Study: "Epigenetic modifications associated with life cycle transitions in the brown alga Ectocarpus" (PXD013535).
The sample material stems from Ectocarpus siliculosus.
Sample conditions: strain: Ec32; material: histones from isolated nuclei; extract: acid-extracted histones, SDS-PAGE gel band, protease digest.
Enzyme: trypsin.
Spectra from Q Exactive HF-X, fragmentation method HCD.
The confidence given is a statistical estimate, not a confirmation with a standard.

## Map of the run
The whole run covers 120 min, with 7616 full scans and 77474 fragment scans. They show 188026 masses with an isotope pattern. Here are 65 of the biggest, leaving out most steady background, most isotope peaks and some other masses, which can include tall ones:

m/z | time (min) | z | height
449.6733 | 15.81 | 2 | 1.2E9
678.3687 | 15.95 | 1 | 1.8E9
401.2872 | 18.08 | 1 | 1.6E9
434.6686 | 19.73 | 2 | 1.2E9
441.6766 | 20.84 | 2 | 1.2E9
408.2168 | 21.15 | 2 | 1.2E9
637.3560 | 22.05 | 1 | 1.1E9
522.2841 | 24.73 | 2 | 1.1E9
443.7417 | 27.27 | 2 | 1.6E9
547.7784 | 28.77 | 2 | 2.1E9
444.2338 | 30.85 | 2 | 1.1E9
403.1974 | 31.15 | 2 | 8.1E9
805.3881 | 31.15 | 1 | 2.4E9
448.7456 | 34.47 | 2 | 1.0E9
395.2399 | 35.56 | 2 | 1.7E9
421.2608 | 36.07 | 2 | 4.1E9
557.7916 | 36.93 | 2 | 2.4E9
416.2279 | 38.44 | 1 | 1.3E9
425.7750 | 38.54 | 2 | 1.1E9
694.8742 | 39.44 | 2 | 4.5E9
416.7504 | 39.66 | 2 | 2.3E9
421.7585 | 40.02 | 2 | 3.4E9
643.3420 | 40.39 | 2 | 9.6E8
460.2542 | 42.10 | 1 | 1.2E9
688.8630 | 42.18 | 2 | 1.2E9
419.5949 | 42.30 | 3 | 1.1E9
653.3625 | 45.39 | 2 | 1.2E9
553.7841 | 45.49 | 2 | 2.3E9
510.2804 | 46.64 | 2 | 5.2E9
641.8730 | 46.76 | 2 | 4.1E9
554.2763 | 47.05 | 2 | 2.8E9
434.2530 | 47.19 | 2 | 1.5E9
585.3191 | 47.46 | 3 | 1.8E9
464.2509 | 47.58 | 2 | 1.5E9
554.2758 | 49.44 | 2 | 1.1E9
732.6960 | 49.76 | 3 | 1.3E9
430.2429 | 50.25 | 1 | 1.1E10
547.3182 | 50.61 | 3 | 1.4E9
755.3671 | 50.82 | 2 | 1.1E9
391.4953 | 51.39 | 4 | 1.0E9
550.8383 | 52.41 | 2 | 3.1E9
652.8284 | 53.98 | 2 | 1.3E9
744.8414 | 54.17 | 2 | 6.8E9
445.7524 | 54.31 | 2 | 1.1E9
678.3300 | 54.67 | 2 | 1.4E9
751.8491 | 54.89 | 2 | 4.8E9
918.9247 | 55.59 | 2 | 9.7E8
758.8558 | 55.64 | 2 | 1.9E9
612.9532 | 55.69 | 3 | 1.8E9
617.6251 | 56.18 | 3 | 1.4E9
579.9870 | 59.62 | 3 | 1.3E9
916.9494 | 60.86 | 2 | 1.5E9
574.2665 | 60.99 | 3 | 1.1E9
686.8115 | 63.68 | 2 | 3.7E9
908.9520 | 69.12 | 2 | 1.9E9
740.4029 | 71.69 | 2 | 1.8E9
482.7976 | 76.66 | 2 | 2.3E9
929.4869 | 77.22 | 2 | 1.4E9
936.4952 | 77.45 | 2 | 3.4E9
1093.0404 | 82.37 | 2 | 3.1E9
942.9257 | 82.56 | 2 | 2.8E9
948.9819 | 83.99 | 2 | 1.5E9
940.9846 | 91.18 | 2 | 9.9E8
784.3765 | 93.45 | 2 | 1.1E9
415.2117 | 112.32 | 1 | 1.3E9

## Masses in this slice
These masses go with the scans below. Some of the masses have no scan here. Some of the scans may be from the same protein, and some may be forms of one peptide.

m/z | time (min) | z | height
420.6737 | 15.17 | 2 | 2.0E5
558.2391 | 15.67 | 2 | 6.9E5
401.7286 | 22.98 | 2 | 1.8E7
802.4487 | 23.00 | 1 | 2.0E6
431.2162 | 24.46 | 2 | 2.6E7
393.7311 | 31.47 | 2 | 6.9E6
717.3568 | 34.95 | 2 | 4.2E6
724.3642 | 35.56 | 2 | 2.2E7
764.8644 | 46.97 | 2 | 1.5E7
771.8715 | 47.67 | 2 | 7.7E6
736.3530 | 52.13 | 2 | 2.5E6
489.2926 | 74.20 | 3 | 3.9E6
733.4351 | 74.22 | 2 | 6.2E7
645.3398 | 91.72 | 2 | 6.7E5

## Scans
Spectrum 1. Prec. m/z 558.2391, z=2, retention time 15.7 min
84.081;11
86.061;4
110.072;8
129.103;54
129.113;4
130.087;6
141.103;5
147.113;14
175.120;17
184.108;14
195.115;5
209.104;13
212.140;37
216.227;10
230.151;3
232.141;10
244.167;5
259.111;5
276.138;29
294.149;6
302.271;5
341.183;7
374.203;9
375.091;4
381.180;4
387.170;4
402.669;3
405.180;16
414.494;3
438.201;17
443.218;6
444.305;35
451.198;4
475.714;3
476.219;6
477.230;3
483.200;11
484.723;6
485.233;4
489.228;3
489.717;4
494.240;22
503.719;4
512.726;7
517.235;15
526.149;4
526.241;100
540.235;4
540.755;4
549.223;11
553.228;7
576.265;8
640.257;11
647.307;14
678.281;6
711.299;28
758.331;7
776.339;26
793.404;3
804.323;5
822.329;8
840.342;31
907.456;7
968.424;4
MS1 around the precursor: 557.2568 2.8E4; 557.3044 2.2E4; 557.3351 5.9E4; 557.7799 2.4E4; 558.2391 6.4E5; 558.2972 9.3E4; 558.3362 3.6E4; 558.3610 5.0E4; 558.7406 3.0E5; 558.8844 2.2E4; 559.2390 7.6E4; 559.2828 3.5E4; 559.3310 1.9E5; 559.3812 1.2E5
Peaks accounted for: 147.11 y1, 294.15 y2, 381.18 y3, 438.20 y4, 553.23 y5, 640.26 y6, 711.30 y7, 840.34 y8, 968.42 y9, 484.72 y9^2, 276.14 b2, 405.18 b3, 476.22 b4, 678.28 b6, 822.33 b8, 129.10 y1-18, 130.09 y1-17, 230.15 y2-64, 374.20 y4-64, 489.23 y5-64, 576.27 y6-64, 776.34 y8-64, 475.71 y9-18^2, 212.14 b2-64, 259.11 b2-17, 341.18 b3-64, 387.17 b3-18, 758.33 b8-64, 804.32 b8-18, 402.67 b8-18^2, 526.24 prec-64^2, 84.08 imm K-17
Shortlist:
1. M[Oxidation]KEASDGSM[Oxidation]K - 0.99

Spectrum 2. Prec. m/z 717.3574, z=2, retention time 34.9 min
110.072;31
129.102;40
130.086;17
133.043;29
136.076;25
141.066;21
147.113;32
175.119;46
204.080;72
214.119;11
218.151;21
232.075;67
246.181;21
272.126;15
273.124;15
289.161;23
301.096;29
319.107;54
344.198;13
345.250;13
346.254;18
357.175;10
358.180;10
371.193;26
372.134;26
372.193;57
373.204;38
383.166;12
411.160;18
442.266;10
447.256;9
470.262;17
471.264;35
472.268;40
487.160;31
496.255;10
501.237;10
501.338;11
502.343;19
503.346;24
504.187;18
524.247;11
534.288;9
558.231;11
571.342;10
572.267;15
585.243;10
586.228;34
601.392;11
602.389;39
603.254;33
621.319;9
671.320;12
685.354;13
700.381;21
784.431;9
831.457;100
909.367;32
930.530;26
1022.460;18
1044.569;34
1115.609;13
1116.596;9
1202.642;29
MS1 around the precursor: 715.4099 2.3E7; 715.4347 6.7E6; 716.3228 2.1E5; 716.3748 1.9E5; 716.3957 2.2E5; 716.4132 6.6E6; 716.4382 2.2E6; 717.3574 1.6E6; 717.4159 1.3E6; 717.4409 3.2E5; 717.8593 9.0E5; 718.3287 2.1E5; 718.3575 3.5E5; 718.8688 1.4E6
Peaks accounted for: 147.11 y1, 218.15 y2, 447.26 y5, 534.29 y6, 621.32 y7, 831.46 y9, 930.53 y10, 1044.57 y11, 1115.61 y12, 1202.64 y13, 232.08 b2, 319.11 b3, 504.19 b5, 603.25 b6, 129.10 y1-18, 130.09 y1-17, 301.10 b3-18, 372.13 b4-18, 487.16 b5-17, 585.24 b6-18, 586.23 b6-17, 133.04 a1, 204.08 a2, 214.12 NV internal, 272.13 PSS internal
Shortlist:
1. C[Carbamidomethyl]ASANVIPSSTGAAK - 0.99

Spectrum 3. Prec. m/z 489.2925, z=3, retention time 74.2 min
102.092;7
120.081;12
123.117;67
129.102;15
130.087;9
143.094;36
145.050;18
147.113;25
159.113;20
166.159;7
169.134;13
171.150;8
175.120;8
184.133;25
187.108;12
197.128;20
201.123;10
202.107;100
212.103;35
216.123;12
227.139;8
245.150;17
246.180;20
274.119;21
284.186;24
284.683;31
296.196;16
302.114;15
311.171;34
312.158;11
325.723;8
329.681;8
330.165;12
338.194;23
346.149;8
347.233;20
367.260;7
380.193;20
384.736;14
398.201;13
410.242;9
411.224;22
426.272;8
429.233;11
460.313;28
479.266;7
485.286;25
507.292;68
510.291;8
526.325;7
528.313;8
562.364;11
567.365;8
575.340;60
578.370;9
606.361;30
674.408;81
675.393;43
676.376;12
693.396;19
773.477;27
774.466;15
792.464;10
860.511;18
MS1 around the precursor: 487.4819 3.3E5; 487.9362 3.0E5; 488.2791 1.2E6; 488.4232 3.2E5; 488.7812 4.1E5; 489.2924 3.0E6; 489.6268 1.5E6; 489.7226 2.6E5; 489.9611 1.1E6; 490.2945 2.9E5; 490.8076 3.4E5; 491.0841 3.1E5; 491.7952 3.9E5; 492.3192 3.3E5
Peaks accounted for: 147.11 y1, 246.18 y2, 347.23 y3, 460.31 y4, 575.34 y5, 674.41 y6, 773.48 y7, 860.51 y8, 197.13 b2, 296.20 b3, 507.29 b5, 606.36 b6, 693.40 b7, 792.46 b8, 129.10 y1-18, 130.09 y1-17, 528.31 y10-18^2, 169.13 a2, 578.37 a6, 159.11 VS-28 internal, 187.11 VS internal, 201.12 TV internal, 212.10 PN internal, 311.17 VPN internal, 312.16 DLT-18 internal, 330.17 DLT internal, 398.20 PNVS internal, 410.24 VPNV internal, 429.23 VDLT internal
Shortlist:
1. VPVPNVSVVDLTVK - 0.98

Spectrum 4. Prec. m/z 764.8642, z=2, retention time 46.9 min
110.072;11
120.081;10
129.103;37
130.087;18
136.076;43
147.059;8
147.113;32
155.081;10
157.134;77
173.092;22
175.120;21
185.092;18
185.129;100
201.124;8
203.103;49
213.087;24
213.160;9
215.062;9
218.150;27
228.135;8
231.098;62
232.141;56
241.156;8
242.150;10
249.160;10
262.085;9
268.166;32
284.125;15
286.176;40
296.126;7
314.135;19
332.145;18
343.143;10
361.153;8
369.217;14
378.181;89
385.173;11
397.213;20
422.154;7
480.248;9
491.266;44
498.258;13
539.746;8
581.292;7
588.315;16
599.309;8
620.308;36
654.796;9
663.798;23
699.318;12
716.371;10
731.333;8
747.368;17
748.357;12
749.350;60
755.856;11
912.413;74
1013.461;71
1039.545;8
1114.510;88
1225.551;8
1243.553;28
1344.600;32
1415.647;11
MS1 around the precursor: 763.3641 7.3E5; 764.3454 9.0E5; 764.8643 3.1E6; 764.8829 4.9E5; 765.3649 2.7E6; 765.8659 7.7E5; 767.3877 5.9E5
Peaks accounted for: 147.11 y1, 218.15 y2, 378.18 y3, 491.27 y4, 620.31 y5, 749.35 y6, 912.41 y7, 1013.46 y8, 1114.51 y9, 1243.55 y10, 1344.60 y11, 1415.65 y12, 185.13 b2, 286.18 b3, 129.10 y1-18, 130.09 y1-17, 201.12 y2-17, 361.15 y3-17, 731.33 y6-18, 1225.55 y10-18, 663.80 y11-18^2, 699.32 y12-18^2, 268.17 b3-18, 498.26 b5-18, 599.31 b6-18, 157.13 a2, 755.86 prec-18^2, 155.08 AT-18 internal, 173.09 AT internal, 185.09 TT-18 internal, 203.10 TT internal, 213.09 TE-18 internal, 231.10 TE internal, 314.14 TET-18 internal, 332.15 TET internal, 422.15 YEE internal, 136.08 imm Y
Shortlist:
1. LATETTYEEIC[Carbamidomethyl]AK - 0.99

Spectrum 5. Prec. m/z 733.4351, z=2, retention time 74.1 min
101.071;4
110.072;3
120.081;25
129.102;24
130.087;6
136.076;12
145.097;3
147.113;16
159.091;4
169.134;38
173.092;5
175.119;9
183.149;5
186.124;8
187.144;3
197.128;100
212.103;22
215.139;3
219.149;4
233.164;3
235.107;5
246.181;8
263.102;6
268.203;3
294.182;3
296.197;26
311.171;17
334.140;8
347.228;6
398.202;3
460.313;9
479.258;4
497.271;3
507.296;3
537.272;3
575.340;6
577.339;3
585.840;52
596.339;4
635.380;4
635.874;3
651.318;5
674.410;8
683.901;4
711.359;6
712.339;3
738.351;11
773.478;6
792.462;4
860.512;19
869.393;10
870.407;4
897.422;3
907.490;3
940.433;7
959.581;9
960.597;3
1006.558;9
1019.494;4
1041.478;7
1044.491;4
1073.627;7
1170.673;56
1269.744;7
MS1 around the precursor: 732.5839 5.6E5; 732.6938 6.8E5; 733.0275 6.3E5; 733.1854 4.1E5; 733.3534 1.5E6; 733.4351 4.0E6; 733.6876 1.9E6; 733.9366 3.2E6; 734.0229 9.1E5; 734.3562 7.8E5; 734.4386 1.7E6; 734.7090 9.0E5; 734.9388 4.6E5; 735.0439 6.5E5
Same neutral mass as scan 3, in a different charge state and at about the same time. Shared peaks include scan 3's y1, y2, y3, y4, y5, y6, y7 and y8.
Peaks accounted for: 147.11 y1, 246.18 y2, 347.23 y3, 460.31 y4, 575.34 y5, 674.41 y6, 773.48 y7, 860.51 y8, 959.58 y9, 1073.63 y10, 1170.67 y11, 585.84 y11^2, 1269.74 y12, 635.38 y12^2, 683.90 y13^2, 197.13 b2, 296.20 b3, 507.30 b5, 792.46 b8, 1006.56 b10, 129.10 y1-18, 130.09 y1-17, 169.13 a2, 268.20 a3, 187.14 LT-28 internal, 212.10 PN internal, 215.14 LT internal, 294.18 PVP internal, 311.17 VPN internal, 398.20 PNVS internal, 497.27 PNVSV internal, 596.34 PNVSVV internal
Shortlist:
1. VPVPNVSVVDLTVK - 0.99

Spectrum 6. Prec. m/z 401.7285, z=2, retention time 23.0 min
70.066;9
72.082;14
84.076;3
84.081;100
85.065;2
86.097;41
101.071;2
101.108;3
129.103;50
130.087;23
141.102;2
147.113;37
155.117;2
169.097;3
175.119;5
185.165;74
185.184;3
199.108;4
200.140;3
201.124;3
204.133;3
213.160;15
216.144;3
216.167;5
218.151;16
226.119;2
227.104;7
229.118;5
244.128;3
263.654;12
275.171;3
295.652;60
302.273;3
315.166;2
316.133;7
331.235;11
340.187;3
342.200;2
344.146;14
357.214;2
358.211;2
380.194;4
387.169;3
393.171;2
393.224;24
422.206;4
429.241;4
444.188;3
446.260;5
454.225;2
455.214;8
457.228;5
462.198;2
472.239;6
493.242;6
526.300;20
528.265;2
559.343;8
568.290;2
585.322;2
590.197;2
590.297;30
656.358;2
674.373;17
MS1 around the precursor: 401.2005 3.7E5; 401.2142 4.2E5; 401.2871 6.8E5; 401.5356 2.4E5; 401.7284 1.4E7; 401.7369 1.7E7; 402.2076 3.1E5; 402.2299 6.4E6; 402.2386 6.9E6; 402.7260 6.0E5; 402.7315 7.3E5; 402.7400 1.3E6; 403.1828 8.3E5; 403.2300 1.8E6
Peaks accounted for: 147.11 y1, 204.13 y2, 275.17 y3, 422.21 y4, 493.24 y5, 590.30 y6, 295.65 y6^2, 213.16 b2, 129.10 y1-18, 130.09 y1-17, 358.21 y4-64, 526.30 y6-64, 263.65 y6-64^2, 185.17 a2, 141.10 PA-28 internal, 169.10 PA internal, 316.13 PAM[Oxidation] internal, 387.17 PAM[Oxidation]A internal, 444.19 PAM[Oxidation]AG internal, 70.07 imm P, 72.08 imm V, 84.08 imm K-17, 86.10 imm L/I, 101.11 imm K
Shortlist:
1. VIPAM[Oxidation]AGK - 0.99
Likely co-fragmented peptide: KDLDLAK, 2+, precursor 401.74. Ions: 218.15 y2, 244.13 b2, 331.24 y3, 357.21 b3, 446.26 y4, 472.24 b4, 559.34 y5, 585.32 b5, 656.36 b6, 674.37 y6

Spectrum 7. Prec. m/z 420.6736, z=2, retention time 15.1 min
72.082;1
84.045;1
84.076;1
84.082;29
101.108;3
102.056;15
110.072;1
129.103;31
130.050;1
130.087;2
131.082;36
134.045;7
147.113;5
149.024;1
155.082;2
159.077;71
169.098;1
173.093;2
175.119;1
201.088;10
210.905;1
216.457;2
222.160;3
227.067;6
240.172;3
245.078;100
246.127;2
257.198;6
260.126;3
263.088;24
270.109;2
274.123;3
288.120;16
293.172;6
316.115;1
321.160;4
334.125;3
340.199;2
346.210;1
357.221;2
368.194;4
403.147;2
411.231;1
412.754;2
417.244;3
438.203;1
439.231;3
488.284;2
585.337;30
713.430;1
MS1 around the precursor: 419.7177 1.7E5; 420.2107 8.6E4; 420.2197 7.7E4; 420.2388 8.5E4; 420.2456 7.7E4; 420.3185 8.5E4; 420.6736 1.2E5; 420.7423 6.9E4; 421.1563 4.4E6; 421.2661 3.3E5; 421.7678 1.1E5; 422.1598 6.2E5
Against scan 1, this peptide measures about 275.13 Da lighter. Shared peaks include that scan's y1 and y4. Shifted by that mass: scan 1's b4 to 201.09 (b2 here), b6 to 403.15 (b4 here).
Peaks accounted for: 147.11 y1, 438.20 y4, 201.09 b2, 288.12 b3, 403.15 b4, 129.10 y1-18, 130.09 y1-17, 270.11 b3-18, 102.06 a1, 173.09 a2, 260.13 a3, 84.05 imm E-18, 84.08 imm K-17, 101.11 imm K
Shortlist:
1. EASDGSM[Oxidation]K - 0.55
2. something unlisted - 0.45
Likely co-fragmented peptide: KKPAAGAAK, 2+, precursor 421.27. Ions: 257.20 b2, 346.21 y4, 417.24 y5, 488.28 y6, 585.34 y7, 713.43 y8

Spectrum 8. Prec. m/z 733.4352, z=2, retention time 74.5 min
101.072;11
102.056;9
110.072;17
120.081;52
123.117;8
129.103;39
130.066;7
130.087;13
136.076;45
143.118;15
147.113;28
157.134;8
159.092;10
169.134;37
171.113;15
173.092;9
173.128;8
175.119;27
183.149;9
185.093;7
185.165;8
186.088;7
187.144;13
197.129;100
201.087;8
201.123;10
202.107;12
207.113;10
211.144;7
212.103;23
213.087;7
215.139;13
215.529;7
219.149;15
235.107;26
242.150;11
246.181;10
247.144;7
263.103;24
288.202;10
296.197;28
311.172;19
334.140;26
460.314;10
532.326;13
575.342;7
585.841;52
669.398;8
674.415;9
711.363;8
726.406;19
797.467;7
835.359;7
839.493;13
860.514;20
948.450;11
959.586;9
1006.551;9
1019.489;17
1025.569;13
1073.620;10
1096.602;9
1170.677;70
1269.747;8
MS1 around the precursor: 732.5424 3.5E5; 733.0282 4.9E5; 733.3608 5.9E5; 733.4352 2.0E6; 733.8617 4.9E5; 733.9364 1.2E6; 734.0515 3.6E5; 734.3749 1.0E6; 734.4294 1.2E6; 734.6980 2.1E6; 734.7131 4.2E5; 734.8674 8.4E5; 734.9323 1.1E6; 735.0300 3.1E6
Same neutral mass as scan 3, in a different charge state and at about the same time. The peaks in common include scan 3's b2, b3, y1, y2, y4, y5, y6 and y8.
Peaks accounted for: 147.11 y1, 246.18 y2, 460.31 y4, 575.34 y5, 674.42 y6, 860.51 y8, 959.59 y9, 1073.62 y10, 1170.68 y11, 585.84 y11^2, 1269.75 y12, 197.13 b2, 296.20 b3, 1006.55 b10, 129.10 y1-18, 130.09 y1-17, 169.13 a2, 311.17 VPN internal
Shortlist:
1. VPVPNVSVVDLTVK - 0.99

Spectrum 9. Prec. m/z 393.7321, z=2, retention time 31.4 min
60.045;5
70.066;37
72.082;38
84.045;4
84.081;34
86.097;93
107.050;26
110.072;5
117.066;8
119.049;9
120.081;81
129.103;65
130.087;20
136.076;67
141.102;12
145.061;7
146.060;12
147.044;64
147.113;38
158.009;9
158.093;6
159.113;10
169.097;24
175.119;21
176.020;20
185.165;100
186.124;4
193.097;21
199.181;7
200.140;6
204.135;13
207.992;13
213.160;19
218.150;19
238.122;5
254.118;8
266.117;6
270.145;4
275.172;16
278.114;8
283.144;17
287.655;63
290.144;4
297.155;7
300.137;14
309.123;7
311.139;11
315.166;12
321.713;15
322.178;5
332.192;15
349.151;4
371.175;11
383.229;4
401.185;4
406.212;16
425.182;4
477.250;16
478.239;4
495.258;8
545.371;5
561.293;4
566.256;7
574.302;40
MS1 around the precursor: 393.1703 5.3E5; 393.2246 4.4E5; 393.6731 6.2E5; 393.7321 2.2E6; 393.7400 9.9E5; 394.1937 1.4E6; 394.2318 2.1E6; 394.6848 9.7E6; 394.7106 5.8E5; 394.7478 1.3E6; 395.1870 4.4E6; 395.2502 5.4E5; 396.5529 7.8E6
Against scan 6, the neutral mass is about 15.99 Da lighter. Recurring here: that scan's b2, y1, y2 and y3. Shifted by that mass, divided by the ion's charge: scan 6's y4 to 406.21, y5 to 477.25, y6 to 574.30, y6^2 to 287.66.
Peaks accounted for: 147.11 y1, 204.14 y2, 275.17 y3, 406.21 y4, 477.25 y5, 574.30 y6, 287.66 y6^2, 213.16 b2, 129.10 y1-18, 130.09 y1-17, 186.12 y2-18, 185.17 a2, 141.10 PA-28 internal, 169.10 PA internal, 300.14 PAM internal, 371.18 PAMA internal, 70.07 imm P, 72.08 imm V, 84.08 imm K-17, 86.10 imm L/I
Shortlist:
1. VIPAMAGK - 0.99

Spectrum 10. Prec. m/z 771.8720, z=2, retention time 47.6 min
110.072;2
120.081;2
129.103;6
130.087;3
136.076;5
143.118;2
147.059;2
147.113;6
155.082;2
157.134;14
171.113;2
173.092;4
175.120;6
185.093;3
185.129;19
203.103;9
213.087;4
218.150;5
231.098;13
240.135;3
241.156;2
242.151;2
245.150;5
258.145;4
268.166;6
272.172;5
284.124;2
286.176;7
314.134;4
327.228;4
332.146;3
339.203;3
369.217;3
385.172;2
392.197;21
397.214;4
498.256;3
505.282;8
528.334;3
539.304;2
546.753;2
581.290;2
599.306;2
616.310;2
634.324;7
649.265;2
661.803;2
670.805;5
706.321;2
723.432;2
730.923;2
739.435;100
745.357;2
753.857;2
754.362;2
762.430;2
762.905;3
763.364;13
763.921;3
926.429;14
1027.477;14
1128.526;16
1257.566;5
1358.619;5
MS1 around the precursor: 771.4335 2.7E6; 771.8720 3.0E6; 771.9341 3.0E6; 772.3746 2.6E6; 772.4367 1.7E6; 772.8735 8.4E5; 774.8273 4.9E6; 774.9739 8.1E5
Relative to scan 4, this peptide measures about 14.02 Da heavier. Shared peaks include scan 4's b2, b3, y1 and y2. Moved by the same mass: that scan's y3 to 392.20, y4 to 505.28, y5 to 634.32, y6 to 763.36, y7 to 926.43.
Peaks accounted for: 147.11 y1, 218.15 y2, 392.20 y3, 505.28 y4, 634.32 y5, 763.36 y6, 926.43 y7, 1027.48 y8, 1128.53 y9, 1257.57 y10, 1358.62 y11, 185.13 b2, 286.18 b3, 129.10 y1-18, 130.09 y1-17, 616.31 y5-18, 745.36 y6-18, 670.81 y11-18^2, 706.32 y12-18^2, 268.17 b3-18, 498.26 b5-18, 599.31 b6-18, 157.13 a2, 155.08 AT-18 internal, 173.09 AT internal, 185.09 TT-18 internal, 203.10 TT internal, 213.09 TE-18 internal, 231.10 TE internal, 314.13 TET-18 internal, 332.15 TET internal, 136.08 imm Y
Shortlist:
1. LATETTYEEIC[Propionamide]AK - 0.90

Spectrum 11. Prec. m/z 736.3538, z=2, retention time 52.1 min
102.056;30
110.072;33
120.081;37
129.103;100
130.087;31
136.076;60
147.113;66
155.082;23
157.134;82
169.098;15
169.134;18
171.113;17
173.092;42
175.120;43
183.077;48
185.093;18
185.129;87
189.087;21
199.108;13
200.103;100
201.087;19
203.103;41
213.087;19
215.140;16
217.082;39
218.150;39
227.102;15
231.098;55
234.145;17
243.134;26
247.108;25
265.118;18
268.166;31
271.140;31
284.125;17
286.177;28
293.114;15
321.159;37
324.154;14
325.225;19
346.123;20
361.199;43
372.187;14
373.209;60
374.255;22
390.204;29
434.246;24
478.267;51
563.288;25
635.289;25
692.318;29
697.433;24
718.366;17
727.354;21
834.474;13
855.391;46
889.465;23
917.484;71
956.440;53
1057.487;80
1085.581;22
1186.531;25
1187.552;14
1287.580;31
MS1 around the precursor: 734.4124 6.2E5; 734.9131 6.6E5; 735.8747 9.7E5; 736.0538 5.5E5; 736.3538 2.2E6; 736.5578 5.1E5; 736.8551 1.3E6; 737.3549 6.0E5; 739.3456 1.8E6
Compared with scan 4, the neutral mass is about 57.02 Da lighter. The peaks in common include that scan's b2, b3, y1 and y2. Shifted by that mass: that scan's y3 to 321.16, y4 to 434.25, y5 to 563.29, y7 to 855.39, y8 to 956.44.
Peaks accounted for: 147.11 y1, 218.15 y2, 321.16 y3, 434.25 y4, 563.29 y5, 855.39 y7, 956.44 y8, 1057.49 y9, 1186.53 y10, 1287.58 y11, 185.13 b2, 286.18 b3, 129.10 y1-18, 130.09 y1-17, 635.29 y11-18^2, 268.17 b3-18, 157.13 a2, 727.35 prec-18^2, 102.06 imm E, 136.08 imm Y
Shortlist:
1. LATETTYEEICAK - 0.99

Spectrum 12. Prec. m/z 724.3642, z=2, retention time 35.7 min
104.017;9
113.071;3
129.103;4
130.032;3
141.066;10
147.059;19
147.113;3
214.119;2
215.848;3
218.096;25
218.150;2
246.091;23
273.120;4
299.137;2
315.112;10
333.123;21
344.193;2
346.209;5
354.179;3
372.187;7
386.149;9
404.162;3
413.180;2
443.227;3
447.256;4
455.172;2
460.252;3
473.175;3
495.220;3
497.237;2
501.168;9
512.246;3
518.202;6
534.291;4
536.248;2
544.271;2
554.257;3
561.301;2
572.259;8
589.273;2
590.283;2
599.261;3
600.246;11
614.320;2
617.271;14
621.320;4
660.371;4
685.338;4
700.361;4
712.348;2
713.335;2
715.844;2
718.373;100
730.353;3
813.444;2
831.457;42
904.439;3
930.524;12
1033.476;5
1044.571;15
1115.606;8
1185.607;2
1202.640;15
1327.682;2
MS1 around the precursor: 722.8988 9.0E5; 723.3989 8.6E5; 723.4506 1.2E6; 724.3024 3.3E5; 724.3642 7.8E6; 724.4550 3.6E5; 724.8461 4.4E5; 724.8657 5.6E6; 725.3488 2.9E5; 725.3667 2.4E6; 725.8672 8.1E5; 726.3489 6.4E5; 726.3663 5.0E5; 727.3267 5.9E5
Against scan 2, this peptide measures about 14.01 Da heavier. Recurring here: scan 2's y5, y6, y7, y9, y10, y11, y12 and y13. Moved by the same mass: that scan's b2 to 246.09, b3 to 333.12, b5 to 518.20, b6 to 617.27.
Peaks accounted for: 147.11 y1, 218.15 y2, 346.21 y4, 447.26 y5, 534.29 y6, 621.32 y7, 718.37 y8, 831.46 y9, 930.52 y10, 1044.57 y11, 1115.61 y12, 1202.64 y13, 246.09 b2, 333.12 b3, 404.16 b4, 518.20 b5, 617.27 b6, 730.35 b7, 129.10 y1-18, 700.36 y8-18, 813.44 y9-18, 1185.61 y13-17, 315.11 b3-18, 386.15 b4-18, 599.26 b6-18, 600.25 b6-17, 712.35 b7-18, 713.34 b7-17, 147.06 a1, 218.10 a2, 589.27 a6, 715.84 prec-17^2, 214.12 NV internal, 273.12 SAN internal, 372.19 SANV internal
Shortlist:
1. C[Propionamide]ASANVIPSSTGAAK - 0.70
2. something unlisted - 0.30

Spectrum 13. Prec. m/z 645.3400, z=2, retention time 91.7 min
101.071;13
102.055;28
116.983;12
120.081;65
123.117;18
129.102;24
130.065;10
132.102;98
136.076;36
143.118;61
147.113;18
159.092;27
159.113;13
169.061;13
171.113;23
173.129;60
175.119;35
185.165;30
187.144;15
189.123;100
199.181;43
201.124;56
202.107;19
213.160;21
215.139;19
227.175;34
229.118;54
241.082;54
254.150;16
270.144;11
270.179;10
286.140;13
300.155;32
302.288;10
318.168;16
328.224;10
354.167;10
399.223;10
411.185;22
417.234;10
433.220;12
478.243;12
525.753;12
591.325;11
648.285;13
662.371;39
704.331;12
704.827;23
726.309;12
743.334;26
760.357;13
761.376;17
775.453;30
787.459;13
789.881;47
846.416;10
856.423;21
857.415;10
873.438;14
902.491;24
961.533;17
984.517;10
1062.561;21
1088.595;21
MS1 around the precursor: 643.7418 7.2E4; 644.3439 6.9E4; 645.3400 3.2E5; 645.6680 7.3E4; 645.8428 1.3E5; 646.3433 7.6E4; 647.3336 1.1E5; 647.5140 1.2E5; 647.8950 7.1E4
Peaks accounted for: 132.10 y1, 189.12 y2, 318.17 y3, 417.23 y4, 213.16 b2, 760.36 b7, 873.44 b8, 171.11 y2-18, 300.16 y3-18, 399.22 y4-18, 743.33 b7-17, 856.42 b8-17, 185.17 a2, 270.18 GIV internal, 286.14 VEG internal, 102.06 imm E, 120.08 imm F
Shortlist:
1. VLNDNFGIVEGL - 0.99

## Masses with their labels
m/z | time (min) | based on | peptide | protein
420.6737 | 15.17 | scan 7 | EASDGSM[Oxidation]K (uncertain) | GAP, if the peptide is right
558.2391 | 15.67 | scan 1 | M[Oxidation]KEASDGSM[Oxidation]K | GAP
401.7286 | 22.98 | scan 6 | VIPAM[Oxidation]AGK | GAP
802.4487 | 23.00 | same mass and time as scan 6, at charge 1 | VIPAM[Oxidation]AGK | GAP
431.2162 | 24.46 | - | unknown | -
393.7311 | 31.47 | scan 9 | VIPAMAGK | GAP
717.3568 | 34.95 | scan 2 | C[Carbamidomethyl]ASANVIPSSTGAAK | GAP
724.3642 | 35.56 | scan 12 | C[Propionamide]ASANVIPSSTGAAK (uncertain) | GAP, if the peptide is right
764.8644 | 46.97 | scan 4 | LATETTYEEIC[Carbamidomethyl]AK | GAP
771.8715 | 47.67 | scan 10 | LATETTYEEIC[Propionamide]AK | GAP
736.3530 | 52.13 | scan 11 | LATETTYEEICAK | GAP
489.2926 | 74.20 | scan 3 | VPVPNVSVVDLTVK | GAP
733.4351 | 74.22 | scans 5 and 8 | VPVPNVSVVDLTVK | GAP
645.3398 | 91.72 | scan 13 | VLNDNFGIVEGL | GAP

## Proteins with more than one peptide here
- Scans 1, 2, 3, 4, 5, 6, 8, 9, 10, 11 and 13: 6 peptides of Glyceraldehyde 3-phosphate dehydrogenase alternative name: imm downregulated 12 (GAP, D7FMT2). These scans cover residues 138-149, 178-192, 197-204 and 212-248 of its 314 residues. Scans 7 and 12 may belong here too.